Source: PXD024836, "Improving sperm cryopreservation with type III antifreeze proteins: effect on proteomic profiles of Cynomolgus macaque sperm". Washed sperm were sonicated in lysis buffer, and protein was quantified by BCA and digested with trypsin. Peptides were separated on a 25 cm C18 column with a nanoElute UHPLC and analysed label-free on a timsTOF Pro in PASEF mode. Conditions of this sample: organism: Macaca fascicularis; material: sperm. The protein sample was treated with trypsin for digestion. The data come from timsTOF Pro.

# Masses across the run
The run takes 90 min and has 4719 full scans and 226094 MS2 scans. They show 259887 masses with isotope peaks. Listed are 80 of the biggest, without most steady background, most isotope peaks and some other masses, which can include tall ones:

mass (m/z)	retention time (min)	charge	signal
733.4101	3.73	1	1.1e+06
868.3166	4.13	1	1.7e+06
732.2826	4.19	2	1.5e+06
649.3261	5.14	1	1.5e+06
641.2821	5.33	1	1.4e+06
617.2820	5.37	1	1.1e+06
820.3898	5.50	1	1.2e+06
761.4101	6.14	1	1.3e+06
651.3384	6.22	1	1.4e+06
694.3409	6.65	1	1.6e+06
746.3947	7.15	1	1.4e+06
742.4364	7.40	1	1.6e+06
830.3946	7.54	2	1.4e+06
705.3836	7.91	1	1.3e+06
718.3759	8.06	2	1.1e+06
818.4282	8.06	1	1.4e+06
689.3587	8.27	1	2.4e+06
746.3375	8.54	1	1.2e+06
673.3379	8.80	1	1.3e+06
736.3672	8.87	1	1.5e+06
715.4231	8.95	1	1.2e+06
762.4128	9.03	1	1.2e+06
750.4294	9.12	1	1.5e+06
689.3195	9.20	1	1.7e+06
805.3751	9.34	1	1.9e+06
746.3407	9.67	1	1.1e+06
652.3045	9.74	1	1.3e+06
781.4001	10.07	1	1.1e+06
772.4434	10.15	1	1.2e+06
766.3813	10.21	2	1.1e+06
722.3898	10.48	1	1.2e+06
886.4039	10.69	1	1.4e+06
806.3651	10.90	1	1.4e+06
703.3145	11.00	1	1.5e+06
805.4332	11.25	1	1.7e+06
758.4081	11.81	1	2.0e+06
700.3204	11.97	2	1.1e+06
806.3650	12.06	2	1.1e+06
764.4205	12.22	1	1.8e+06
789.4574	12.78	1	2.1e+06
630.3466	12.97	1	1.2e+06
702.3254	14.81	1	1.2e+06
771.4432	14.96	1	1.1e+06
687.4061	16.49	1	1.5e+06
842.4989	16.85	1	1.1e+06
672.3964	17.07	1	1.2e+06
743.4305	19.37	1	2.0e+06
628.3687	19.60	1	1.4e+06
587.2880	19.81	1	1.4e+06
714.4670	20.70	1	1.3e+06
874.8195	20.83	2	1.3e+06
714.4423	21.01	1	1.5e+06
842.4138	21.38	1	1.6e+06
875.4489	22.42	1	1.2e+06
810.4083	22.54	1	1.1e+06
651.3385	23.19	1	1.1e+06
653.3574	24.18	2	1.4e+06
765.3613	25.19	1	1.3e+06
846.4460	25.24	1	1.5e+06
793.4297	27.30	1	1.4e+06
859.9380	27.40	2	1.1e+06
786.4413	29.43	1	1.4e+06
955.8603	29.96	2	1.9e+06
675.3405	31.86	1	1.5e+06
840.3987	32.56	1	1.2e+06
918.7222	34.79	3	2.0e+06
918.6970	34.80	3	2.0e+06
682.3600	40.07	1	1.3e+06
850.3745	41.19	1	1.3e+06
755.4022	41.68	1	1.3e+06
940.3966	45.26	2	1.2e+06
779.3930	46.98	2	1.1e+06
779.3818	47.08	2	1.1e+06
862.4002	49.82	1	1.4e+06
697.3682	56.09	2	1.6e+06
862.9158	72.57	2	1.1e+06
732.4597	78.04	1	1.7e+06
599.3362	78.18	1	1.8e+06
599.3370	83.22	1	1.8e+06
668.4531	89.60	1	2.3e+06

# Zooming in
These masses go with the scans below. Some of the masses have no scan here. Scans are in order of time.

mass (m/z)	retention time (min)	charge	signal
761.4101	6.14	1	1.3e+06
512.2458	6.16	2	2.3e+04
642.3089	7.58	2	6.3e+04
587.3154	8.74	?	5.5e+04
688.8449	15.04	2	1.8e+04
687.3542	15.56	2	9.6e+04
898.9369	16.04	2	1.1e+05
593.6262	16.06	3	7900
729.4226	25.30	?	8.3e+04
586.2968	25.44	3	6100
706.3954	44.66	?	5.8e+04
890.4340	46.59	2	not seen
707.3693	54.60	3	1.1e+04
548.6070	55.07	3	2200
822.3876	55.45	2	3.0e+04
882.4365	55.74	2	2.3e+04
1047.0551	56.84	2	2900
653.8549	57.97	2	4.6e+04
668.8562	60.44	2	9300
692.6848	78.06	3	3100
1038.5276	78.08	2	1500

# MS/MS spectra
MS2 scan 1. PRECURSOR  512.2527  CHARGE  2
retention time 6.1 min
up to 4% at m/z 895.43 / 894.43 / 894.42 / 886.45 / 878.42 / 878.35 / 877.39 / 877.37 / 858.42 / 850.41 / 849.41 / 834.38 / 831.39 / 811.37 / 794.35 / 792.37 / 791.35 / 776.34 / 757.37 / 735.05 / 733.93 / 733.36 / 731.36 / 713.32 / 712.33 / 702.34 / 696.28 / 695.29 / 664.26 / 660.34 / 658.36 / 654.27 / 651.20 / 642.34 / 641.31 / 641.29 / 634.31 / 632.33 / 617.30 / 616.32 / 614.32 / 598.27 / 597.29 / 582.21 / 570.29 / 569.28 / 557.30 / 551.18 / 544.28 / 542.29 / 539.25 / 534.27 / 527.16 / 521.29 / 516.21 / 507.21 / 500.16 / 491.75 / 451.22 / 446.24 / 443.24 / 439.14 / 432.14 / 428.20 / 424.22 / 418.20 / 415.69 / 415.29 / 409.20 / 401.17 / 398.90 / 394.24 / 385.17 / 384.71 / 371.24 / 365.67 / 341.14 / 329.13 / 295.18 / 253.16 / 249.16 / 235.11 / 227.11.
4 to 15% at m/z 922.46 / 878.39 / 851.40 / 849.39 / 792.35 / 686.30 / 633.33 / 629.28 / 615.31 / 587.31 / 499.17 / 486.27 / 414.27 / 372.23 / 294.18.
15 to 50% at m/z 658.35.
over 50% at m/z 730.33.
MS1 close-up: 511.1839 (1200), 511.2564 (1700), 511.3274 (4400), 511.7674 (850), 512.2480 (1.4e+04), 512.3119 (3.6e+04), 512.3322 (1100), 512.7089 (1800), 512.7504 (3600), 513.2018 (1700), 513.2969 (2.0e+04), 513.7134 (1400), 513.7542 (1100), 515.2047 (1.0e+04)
Candidates:
#1 TIRDEDFK [0.95]
Labelled peaks:
294.18,y2
365.67,b6²⁺
371.24,b3
401.17,int RDE
409.20,y3
486.27,b4
587.31,a5
597.29,b5-H2O
598.27,b5-NH3
615.31,b5
702.34,a6
730.33,b6
792.35,y6-NH3
877.39,b7
922.46,y7

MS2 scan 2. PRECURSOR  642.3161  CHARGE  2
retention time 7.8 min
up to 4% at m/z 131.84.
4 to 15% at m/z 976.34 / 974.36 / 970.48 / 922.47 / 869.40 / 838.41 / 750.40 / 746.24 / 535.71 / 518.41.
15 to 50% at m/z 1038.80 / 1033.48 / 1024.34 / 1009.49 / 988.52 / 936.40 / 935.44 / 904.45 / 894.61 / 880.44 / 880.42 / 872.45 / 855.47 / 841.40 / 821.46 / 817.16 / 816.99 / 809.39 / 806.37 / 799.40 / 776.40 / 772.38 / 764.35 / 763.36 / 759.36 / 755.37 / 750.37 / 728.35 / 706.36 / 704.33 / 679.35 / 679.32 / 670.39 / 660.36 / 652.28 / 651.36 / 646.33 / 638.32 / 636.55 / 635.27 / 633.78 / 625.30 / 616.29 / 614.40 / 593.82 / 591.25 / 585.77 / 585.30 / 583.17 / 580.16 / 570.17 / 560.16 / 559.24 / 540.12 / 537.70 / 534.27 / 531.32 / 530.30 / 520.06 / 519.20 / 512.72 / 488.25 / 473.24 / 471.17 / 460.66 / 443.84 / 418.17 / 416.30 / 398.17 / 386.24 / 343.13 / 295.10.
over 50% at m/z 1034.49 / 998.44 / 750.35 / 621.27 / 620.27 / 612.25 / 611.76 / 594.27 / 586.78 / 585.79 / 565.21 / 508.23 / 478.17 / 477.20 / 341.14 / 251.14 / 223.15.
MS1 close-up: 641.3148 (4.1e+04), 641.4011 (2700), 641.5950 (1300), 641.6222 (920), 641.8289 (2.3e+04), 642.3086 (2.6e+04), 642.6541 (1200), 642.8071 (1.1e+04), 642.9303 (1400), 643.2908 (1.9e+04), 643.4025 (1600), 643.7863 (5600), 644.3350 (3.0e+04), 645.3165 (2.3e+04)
Candidates:
#1 LHEQLEVC(+57.02)QK [0.60]
#2 other [0.40]
Labelled peaks:
418.17,y3-NH3
534.27,y4
585.79,y9²⁺
750.37,b6
759.36,y6-NH3
776.40,y6
904.45,y7
1009.49,b8
1033.48,y8
1034.49,y8 M+1

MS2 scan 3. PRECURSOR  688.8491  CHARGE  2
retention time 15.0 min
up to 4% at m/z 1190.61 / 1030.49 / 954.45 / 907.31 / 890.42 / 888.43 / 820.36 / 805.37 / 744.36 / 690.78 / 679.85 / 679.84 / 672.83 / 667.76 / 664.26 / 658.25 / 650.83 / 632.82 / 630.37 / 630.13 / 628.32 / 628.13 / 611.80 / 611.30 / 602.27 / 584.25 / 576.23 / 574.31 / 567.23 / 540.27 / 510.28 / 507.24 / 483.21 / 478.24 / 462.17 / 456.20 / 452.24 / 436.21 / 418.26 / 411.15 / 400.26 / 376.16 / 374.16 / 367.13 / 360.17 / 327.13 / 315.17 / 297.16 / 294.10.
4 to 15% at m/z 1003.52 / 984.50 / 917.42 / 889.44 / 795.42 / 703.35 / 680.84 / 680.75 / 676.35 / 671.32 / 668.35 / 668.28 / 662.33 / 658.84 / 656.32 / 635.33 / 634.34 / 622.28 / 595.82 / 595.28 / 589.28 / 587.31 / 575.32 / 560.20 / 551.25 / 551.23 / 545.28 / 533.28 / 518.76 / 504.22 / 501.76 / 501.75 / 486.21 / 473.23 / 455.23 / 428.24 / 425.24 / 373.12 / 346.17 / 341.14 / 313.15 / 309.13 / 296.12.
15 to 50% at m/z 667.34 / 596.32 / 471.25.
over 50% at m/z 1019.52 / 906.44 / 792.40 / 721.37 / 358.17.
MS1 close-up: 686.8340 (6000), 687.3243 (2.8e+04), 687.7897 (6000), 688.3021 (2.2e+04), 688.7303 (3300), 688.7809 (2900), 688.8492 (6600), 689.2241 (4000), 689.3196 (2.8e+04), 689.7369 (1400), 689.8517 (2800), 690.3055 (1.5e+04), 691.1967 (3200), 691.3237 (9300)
Candidates:
#1 GEK(+43.01)INASTDSLAK [0.90]
Labelled peaks:
341.14,b3-NH3
358.17,b3
374.16,int NAST
400.26,y4-H2O
418.26,y4
471.25,b4
501.76,y10-NH3²⁺
533.28,y5
587.31,y11-NH3²⁺
595.82,y11²⁺
634.34,y6
656.32,b6
679.85,precursor-H2O²⁺
703.35,y7-H2O
721.37,y7
792.40,y8
888.43,y9-H2O
906.44,y9
1019.52,y10
1190.61,y11

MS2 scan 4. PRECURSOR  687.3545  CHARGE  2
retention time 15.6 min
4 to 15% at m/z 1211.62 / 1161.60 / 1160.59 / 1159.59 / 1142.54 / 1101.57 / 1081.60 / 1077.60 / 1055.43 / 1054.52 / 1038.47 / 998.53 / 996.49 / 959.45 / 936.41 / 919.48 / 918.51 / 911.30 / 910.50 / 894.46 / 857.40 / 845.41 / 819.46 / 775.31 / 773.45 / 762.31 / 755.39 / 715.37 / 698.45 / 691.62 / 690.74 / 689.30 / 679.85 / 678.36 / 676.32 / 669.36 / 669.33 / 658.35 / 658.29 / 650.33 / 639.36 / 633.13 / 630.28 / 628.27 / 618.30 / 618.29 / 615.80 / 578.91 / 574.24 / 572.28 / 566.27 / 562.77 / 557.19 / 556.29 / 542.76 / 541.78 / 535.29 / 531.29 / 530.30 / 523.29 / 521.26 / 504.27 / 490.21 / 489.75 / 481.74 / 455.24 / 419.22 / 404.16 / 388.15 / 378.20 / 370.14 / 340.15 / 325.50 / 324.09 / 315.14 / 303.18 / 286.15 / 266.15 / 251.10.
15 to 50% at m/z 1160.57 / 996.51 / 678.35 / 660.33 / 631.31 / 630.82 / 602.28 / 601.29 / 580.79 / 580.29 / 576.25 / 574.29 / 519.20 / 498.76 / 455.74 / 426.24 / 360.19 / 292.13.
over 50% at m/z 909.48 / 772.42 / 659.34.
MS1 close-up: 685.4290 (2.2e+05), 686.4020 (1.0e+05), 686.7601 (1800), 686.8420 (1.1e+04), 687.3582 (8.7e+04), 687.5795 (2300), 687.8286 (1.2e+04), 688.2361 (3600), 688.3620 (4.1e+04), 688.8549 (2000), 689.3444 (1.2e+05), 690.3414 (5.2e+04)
Candidates:
#1 LTYSHLENIQR [0.99]
Labelled peaks:
286.15,y2-NH3
303.18,y2
360.19,b3-H2O
378.20,b3
455.24,y7²⁺
489.75,y8-H2O²⁺
498.76,y8²⁺
530.30,y4
580.29,y9²⁺
580.79,y9²⁺ M+1
602.28,b5
630.82,y10²⁺
631.31,y10²⁺ M+1
659.34,y5
678.36,precursor-H2O²⁺
715.37,b6
755.39,y6-NH3
772.42,y6
909.48,y7
996.51,y8
1054.52,b9-NH3
1142.54,y9-NH3
1159.59,y9
1160.59,y9 M+1
1161.60,y9 M+2

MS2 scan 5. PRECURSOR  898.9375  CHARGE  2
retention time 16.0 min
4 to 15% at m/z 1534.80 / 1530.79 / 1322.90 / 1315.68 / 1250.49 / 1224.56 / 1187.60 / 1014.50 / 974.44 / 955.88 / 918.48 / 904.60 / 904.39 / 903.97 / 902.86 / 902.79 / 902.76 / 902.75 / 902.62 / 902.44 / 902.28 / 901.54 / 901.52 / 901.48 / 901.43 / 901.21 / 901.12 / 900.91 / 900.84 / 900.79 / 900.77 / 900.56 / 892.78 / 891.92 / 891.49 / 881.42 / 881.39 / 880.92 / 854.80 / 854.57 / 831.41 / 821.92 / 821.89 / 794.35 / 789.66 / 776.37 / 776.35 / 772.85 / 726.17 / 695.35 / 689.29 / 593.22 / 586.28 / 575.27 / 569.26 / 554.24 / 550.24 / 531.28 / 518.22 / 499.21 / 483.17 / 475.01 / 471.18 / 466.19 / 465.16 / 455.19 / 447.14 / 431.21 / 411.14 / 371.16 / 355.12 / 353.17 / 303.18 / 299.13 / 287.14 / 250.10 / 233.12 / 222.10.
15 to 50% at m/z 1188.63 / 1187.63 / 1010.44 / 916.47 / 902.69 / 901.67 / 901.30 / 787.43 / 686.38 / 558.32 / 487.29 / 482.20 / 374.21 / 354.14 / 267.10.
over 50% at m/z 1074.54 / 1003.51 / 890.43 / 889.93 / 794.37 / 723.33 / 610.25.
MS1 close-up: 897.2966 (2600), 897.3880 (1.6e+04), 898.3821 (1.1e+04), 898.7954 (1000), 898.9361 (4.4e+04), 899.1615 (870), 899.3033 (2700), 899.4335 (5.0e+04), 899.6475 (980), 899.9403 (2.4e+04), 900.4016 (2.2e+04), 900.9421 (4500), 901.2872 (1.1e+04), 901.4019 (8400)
Candidates:
#1 HESQQLASETQALAQR [0.99]
Labelled peaks:
267.10,b2
303.18,y2
354.14,b3
374.21,y3
465.16,b4-NH3
482.20,b4
487.29,y4
558.32,y5
593.22,b5-NH3
610.25,b5
686.38,y6
723.33,b6
776.37,b7-H2O
787.43,y7
794.37,b7
821.89,y15-NH3²⁺
881.39,b8
889.93,precursor-H2O²⁺
890.43,precursor-NH3²⁺
916.47,y8
1003.51,y9
1010.44,b9
1074.54,y10
1187.63,y11
1315.68,y12
1530.79,y14

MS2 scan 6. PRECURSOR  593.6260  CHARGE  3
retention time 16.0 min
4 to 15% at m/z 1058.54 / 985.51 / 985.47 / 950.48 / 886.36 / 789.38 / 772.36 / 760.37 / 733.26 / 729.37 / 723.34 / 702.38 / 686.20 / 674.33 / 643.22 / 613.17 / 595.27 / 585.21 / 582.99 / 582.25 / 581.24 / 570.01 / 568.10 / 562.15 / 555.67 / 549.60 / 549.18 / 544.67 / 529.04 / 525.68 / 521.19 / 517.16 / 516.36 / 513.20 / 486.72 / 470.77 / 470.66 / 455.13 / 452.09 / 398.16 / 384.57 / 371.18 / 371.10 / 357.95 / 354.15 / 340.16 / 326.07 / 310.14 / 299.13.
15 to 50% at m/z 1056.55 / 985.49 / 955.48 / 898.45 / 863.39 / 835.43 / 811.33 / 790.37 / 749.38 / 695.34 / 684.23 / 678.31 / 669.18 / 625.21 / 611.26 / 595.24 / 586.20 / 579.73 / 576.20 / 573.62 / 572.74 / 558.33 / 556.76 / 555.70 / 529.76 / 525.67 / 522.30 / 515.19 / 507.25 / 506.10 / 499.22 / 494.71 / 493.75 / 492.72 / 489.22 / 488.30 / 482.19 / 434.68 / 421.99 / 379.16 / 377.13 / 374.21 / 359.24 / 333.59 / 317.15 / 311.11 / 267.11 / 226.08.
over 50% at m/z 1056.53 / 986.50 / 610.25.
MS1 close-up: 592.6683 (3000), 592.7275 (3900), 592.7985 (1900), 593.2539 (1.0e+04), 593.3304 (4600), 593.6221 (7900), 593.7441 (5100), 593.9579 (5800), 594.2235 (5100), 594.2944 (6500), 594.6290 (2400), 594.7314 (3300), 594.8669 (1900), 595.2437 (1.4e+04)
Candidates:
#1 HESQQLASET(-18.01)QALAQR [0.20]
#2 HESQQLASE(-18.01)TQALAQR [0.10]
#3 HESQQLAS(-18.01)ETQALAQR [0.10]
#4 other [0.60]
Labelled peaks, assuming the first:
267.11,b2
374.21,y3
482.19,b4
558.33,y5
610.25,b5
611.26,b11²⁺
695.34,a6
723.34,b6
863.39,b8-H2O
898.45,y8
985.51,y9
1056.55,y10

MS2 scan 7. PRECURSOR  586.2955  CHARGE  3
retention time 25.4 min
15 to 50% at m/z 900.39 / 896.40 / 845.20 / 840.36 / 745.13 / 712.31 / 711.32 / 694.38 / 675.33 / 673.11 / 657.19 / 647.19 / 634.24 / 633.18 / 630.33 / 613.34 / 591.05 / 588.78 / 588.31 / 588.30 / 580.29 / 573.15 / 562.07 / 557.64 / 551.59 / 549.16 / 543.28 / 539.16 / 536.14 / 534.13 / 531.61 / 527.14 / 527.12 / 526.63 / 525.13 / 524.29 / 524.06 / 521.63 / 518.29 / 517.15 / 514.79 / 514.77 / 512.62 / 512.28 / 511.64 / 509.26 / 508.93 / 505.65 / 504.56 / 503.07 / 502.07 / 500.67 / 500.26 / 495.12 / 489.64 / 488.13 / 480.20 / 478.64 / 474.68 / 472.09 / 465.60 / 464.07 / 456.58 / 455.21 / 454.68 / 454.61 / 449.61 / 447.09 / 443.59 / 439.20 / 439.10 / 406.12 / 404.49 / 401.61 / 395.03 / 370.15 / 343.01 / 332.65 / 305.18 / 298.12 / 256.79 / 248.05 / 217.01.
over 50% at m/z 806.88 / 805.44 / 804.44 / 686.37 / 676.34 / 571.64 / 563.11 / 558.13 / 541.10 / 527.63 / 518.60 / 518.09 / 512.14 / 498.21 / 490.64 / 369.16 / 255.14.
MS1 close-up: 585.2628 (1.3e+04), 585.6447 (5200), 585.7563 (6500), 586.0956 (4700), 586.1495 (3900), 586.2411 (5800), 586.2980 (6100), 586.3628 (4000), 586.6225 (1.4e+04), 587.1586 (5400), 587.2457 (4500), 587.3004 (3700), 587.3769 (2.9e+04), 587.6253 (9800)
Candidates:
#1 MTHQVDQLKEEISAK [0.98]
Labelled peaks:
305.18,y3
370.15,b3
480.20,b4-H2O
498.21,b4
508.93,y13³⁺
509.26,y13³⁺ M+1
514.79,y9-NH3²⁺
580.29,precursor-H2O³⁺
630.33,y11²⁺
676.34,y6
694.38,y12²⁺
712.31,b6
804.44,y7
840.36,b7

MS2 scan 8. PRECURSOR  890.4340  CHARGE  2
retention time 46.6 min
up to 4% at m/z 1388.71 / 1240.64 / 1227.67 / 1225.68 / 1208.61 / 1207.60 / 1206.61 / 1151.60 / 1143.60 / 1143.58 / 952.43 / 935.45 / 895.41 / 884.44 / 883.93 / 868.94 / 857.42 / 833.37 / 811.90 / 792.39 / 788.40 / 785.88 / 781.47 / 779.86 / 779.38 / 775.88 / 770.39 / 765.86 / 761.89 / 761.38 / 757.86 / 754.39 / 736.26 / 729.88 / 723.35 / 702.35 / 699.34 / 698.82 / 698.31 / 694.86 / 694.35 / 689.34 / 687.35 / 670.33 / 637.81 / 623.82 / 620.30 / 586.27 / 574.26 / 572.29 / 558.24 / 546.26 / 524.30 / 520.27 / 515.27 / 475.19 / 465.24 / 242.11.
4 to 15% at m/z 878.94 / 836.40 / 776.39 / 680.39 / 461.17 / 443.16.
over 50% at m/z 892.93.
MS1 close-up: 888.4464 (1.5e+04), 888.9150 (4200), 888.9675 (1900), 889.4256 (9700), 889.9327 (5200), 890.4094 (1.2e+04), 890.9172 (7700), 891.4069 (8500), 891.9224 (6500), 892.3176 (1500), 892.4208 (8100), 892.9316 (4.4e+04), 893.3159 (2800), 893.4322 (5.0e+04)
Candidates:
#1 C(+57.02)NSVLPGFIATPM(+15.99)TQK [0.90]
Labelled peaks:
443.16,b4-H2O
461.17,b4
546.26,a5
574.26,b5
620.30,y5
792.39,y7
1206.61,y11

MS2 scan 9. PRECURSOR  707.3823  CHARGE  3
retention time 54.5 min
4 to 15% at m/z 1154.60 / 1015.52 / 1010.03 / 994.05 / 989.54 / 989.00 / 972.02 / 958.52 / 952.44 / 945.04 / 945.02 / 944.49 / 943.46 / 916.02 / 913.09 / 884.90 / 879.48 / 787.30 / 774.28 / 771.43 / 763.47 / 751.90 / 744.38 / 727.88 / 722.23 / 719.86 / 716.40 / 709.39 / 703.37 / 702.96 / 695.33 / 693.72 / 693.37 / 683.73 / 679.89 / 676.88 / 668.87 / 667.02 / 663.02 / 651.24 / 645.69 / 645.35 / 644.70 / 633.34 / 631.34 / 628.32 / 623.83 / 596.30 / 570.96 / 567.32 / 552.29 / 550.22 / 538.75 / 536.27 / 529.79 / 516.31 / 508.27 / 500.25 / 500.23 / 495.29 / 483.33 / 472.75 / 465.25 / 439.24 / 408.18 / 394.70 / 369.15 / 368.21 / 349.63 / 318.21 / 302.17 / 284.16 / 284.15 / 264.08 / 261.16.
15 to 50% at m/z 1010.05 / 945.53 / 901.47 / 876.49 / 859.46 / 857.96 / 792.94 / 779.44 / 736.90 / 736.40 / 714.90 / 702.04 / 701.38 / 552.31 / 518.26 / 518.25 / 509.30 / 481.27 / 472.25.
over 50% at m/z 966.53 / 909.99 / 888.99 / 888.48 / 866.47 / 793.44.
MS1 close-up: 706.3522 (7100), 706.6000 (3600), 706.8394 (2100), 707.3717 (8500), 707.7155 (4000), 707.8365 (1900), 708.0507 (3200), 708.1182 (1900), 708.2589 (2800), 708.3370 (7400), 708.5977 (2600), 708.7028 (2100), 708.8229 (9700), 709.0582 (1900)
Candidates:
#1 TSLSFLNRPDLPNLAYK(+43.01)K [0.80]
#2 TSLSFLNRPDLPNLAYKK(+43.01) [0.10]
Labelled peaks, assuming the first:
284.16,b3-H2O
302.17,b3
318.21,y2
481.27,y3
495.29,y8²⁺
508.27,a5
518.26,b5-H2O
536.27,b5
552.31,y4
631.34,b6-H2O
701.38,precursor-H2O³⁺
719.86,b13-NH3²⁺
727.88,y12-NH3²⁺
736.40,y12²⁺
736.90,y12²⁺ M+1
779.44,y6
792.94,y13²⁺
793.44,y13²⁺ M+1
857.96,y14-NH3²⁺
859.46,y7-NH3
866.47,y14²⁺
876.49,y7
901.47,y15-NH3²⁺
909.99,y15²⁺
966.53,y16²⁺
1010.05,y17²⁺

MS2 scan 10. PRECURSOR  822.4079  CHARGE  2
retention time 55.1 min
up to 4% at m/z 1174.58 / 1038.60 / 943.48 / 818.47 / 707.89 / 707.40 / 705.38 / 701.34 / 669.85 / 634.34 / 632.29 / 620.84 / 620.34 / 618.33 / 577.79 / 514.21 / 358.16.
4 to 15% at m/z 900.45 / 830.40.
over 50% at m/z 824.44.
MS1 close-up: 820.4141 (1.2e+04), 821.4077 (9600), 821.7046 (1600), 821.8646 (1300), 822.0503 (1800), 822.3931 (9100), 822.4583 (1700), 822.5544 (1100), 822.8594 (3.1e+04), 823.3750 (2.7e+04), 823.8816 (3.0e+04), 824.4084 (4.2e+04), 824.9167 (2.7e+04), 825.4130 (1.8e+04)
Candidates:
#1 LEDISSVPFGHLDSK [0.60]
#2 other [0.40]
Labelled peaks:
358.16,b3
701.34,y13²⁺
900.45,y8

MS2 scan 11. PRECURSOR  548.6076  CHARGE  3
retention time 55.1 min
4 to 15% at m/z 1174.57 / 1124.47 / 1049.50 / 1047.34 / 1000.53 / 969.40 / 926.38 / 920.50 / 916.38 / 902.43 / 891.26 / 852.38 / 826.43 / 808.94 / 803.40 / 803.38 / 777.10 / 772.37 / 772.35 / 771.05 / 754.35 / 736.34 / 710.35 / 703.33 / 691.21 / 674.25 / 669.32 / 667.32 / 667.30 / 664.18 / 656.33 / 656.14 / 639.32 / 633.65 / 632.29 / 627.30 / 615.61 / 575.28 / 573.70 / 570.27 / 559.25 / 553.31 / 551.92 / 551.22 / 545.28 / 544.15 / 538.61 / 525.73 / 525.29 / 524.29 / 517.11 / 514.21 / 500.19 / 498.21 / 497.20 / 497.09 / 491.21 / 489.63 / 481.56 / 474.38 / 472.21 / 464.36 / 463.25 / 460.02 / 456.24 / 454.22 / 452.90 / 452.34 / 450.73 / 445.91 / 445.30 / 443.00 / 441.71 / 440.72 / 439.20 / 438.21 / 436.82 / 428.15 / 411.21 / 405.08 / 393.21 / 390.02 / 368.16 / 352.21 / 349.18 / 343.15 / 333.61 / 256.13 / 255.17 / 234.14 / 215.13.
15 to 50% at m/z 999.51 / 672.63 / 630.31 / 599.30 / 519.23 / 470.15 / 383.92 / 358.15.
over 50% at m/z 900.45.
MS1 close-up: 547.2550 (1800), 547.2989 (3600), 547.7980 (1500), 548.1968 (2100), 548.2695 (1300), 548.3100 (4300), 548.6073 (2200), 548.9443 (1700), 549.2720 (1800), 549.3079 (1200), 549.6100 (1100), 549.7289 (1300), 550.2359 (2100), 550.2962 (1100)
Candidates:
#1 LEDISSVPFGHLDSK [0.90]
Labelled peaks:
215.13,a2
234.14,y2
358.15,b3
439.20,int PFGH
441.71,y8-H2O²⁺
450.73,y8²⁺
599.30,y5
627.30,b6-H2O
639.32,b12-H2O²⁺
656.33,y6
803.40,y7
900.45,y8
999.51,y9

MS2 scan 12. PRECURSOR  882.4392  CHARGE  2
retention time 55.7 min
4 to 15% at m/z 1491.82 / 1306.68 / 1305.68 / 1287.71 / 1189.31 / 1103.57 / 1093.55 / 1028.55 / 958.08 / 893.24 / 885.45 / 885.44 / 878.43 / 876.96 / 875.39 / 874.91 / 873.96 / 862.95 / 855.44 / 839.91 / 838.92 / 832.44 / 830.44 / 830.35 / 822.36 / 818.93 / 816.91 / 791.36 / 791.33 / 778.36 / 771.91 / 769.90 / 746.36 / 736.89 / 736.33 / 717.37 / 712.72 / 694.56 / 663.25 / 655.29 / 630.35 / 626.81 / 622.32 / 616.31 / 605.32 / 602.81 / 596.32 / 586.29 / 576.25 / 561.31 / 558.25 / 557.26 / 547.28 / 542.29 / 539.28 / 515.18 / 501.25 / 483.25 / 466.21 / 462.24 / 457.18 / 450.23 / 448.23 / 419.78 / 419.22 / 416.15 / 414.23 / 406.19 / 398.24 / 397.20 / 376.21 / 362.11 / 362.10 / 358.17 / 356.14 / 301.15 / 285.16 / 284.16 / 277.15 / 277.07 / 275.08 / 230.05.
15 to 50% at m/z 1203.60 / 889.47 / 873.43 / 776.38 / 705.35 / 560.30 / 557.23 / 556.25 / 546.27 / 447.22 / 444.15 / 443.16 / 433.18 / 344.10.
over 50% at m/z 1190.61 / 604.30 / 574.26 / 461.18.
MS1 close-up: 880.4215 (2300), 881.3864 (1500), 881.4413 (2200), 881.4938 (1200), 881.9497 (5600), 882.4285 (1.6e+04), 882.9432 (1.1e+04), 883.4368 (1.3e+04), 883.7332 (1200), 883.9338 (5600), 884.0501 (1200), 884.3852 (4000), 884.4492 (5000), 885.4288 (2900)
Against scan 8, the neutral mass is about 15.99 Da lighter. Shared peaks include scan 8's b4 and b5. Moved by the same mass: that scan's y5 to 604.30, y7 to 776.38, y11 to 1190.61.
Candidates:
#1 C(+57.02)NSVLPGFIATPMTQK [0.99]
Labelled peaks:
275.08,b2
301.15,int NSV
344.10,b3-H2O
362.11,b3
376.21,y3
414.23,int NSVL
433.18,a4
443.16,b4-H2O
444.15,b4-NH3
461.18,b4
546.27,a5
547.28,y10²⁺
556.25,b5-H2O
557.23,b5-NH3
574.26,b5
586.29,y5-H2O
604.30,y5
705.35,y6
736.89,y14-NH3²⁺
776.38,y7
873.43,precursor-H2O²⁺
875.39,b8
889.47,y8
1093.55,y10
1190.61,y11

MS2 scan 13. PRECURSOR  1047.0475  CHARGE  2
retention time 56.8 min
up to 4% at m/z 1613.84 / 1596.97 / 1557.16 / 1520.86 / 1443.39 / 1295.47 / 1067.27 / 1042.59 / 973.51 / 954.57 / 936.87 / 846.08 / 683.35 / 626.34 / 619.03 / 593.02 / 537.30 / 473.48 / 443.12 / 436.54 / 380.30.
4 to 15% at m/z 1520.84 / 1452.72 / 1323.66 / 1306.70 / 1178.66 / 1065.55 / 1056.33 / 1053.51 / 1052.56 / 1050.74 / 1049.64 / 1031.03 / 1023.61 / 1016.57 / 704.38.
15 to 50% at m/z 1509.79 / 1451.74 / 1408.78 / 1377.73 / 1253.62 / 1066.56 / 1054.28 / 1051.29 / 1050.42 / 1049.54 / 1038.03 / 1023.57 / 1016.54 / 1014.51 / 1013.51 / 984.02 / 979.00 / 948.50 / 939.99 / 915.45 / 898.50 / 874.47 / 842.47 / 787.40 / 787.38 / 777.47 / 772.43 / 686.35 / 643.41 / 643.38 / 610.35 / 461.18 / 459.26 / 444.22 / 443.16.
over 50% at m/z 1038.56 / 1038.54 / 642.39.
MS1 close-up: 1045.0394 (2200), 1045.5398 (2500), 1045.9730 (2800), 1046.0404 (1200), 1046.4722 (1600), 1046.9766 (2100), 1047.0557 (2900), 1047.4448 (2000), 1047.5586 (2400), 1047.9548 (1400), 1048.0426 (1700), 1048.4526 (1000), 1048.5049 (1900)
Candidates:
#1 QAMEILTQLSHAQPTLGVR [0.90]
Labelled peaks:
443.16,b4-NH3
642.39,y6
686.35,b6
704.38,y13²⁺
787.40,b7
915.45,b8
1038.54,precursor-NH3²⁺
1178.66,y11
1306.70,y12
1323.66,b12
1451.74,b13
1520.86,y14

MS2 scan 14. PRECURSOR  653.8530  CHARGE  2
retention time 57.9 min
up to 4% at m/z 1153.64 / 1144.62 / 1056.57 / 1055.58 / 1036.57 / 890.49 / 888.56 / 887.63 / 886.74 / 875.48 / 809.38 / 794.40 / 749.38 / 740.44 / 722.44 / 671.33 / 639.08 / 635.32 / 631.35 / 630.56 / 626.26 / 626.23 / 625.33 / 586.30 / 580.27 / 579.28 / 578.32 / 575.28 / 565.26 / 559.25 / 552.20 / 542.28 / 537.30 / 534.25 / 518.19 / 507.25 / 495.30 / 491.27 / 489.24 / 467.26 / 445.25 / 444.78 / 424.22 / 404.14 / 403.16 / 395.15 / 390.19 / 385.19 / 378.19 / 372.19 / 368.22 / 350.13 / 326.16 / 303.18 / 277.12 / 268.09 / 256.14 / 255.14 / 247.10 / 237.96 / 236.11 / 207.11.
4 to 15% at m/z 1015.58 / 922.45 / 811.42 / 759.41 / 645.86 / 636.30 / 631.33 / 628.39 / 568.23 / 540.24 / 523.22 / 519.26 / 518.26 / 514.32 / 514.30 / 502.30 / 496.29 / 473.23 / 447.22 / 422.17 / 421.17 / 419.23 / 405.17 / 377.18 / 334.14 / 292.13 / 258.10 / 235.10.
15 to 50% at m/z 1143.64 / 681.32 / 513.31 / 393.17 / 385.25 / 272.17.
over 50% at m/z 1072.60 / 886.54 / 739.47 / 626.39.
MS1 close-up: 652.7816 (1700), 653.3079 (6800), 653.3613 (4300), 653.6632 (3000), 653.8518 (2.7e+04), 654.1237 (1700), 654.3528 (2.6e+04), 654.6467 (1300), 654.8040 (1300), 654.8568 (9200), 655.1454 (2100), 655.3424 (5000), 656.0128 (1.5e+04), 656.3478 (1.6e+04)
Candidates:
#1 YAGEFLLQIPR [0.99]
Labelled peaks:
207.11,a2
235.10,b2
255.14,y2-NH3
258.10,int AGE
272.17,y2
277.12,int EF
292.13,b3
372.19,int EFL-H2O
385.25,y3
390.19,int EFL
393.17,a4
403.16,b4-H2O
405.17,int AGEF
421.17,b4
447.22,int GEFL
495.30,y4-H2O
496.29,y4-NH3
513.31,y4
540.24,a5
568.23,b5
626.39,y5
681.32,b6
722.44,y6-NH3
739.47,y6
794.40,b7
886.54,y7
922.45,b8
1015.58,y8
1055.58,y9-NH3
1072.60,y9
1143.64,y10

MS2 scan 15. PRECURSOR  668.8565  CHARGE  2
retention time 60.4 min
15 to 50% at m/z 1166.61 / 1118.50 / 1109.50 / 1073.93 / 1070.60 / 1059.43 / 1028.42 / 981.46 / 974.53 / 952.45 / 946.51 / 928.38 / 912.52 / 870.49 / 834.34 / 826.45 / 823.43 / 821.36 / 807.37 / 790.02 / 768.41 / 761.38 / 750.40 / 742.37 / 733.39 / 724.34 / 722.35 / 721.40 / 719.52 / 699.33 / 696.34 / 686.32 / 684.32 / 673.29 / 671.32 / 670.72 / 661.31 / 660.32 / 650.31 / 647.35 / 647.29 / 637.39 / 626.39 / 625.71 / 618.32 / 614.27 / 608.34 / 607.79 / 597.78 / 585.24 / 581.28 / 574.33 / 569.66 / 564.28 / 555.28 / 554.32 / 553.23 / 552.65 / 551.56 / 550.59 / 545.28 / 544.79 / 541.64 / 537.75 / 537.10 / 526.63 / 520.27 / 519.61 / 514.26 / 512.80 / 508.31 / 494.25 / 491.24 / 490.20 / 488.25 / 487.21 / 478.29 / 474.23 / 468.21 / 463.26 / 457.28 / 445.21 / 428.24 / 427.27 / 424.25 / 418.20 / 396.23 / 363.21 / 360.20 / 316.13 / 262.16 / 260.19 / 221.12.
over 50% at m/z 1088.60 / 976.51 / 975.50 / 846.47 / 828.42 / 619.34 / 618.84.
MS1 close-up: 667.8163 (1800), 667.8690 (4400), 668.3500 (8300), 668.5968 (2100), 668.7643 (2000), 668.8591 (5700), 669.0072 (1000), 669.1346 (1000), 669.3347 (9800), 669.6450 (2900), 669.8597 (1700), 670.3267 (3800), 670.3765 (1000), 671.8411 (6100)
Candidates:
#1 TFIEIN(-17.03)QIFTK [0.20]
#2 TFIEINQ(-17.03)IFTK [0.15]
#3 other [0.65]
Labelled peaks, assuming the first:
488.25,y8²⁺
491.24,b4
508.31,y4
544.79,y9²⁺
619.34,y5-NH3
684.32,b6-NH3
733.39,y6
846.47,y7
975.50,y8
1070.60,y9-H2O
1088.60,y9

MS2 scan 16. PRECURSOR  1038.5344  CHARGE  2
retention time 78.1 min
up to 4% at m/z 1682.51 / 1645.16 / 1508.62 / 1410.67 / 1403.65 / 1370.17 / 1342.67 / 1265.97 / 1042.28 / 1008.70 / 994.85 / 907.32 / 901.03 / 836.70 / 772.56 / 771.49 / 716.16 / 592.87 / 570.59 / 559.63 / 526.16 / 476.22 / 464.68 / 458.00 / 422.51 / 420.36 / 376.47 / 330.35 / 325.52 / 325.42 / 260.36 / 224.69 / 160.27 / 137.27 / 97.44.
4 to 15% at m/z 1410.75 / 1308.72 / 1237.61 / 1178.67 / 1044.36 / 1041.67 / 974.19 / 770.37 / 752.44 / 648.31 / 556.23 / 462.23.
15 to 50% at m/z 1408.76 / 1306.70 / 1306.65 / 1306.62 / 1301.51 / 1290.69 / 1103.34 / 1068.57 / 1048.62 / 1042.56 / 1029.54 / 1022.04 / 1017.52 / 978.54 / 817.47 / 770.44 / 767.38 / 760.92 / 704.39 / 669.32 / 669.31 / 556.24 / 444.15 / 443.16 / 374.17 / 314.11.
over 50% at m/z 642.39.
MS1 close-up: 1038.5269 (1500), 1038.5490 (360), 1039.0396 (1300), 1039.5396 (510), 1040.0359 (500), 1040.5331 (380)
Relative to scan 13, the neutral mass is about 17.03 Da lighter. The peaks in common include that scan's y6, y11 and y13²⁺. Moved by the same mass: that scan's b6 to 669.32, b7 to 770.37, b12 to 1306.65.
Candidates:
#1 (-17.03)-QAMEILTQLSHAQPTLGVR [0.90]
Labelled peaks:
374.17,int MEI
443.16,b4
556.24,b5
642.39,y6
669.32,b6
704.39,y13²⁺
752.44,y7-H2O
760.92,y14²⁺
770.37,b7
770.44,y7
817.47,y15²⁺
978.54,y9
1029.54,precursor-H2O²⁺
1178.67,y11
1306.65,b12

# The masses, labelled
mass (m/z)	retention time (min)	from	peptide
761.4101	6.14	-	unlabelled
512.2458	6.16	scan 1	TIRDEDFK
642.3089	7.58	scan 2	LHEQLEVC(+57.02)QK (uncertain)
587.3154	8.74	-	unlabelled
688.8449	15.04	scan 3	GEK(+43.01)INASTDSLAK
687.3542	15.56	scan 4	LTYSHLENIQR
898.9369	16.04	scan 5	HESQQLASETQALAQR
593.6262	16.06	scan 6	HESQQLASET(-18.01)QALAQR (only a guess)
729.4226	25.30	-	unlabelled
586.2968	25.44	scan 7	MTHQVDQLKEEISAK
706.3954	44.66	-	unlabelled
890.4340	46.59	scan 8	C(+57.02)NSVLPGFIATPM(+15.99)TQK
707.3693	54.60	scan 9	TSLSFLNRPDLPNLAYK(+43.01)K (site uncertain)
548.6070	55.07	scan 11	LEDISSVPFGHLDSK
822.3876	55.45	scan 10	LEDISSVPFGHLDSK (uncertain)
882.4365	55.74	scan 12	C(+57.02)NSVLPGFIATPMTQK
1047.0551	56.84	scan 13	QAMEILTQLSHAQPTLGVR
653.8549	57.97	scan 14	YAGEFLLQIPR
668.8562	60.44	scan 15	TFIEIN(-17.03)QIFTK (only a guess)
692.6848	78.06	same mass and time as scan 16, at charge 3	(-17.03)-QAMEILTQLSHAQPTLGVR
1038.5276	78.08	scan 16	(-17.03)-QAMEILTQLSHAQPTLGVR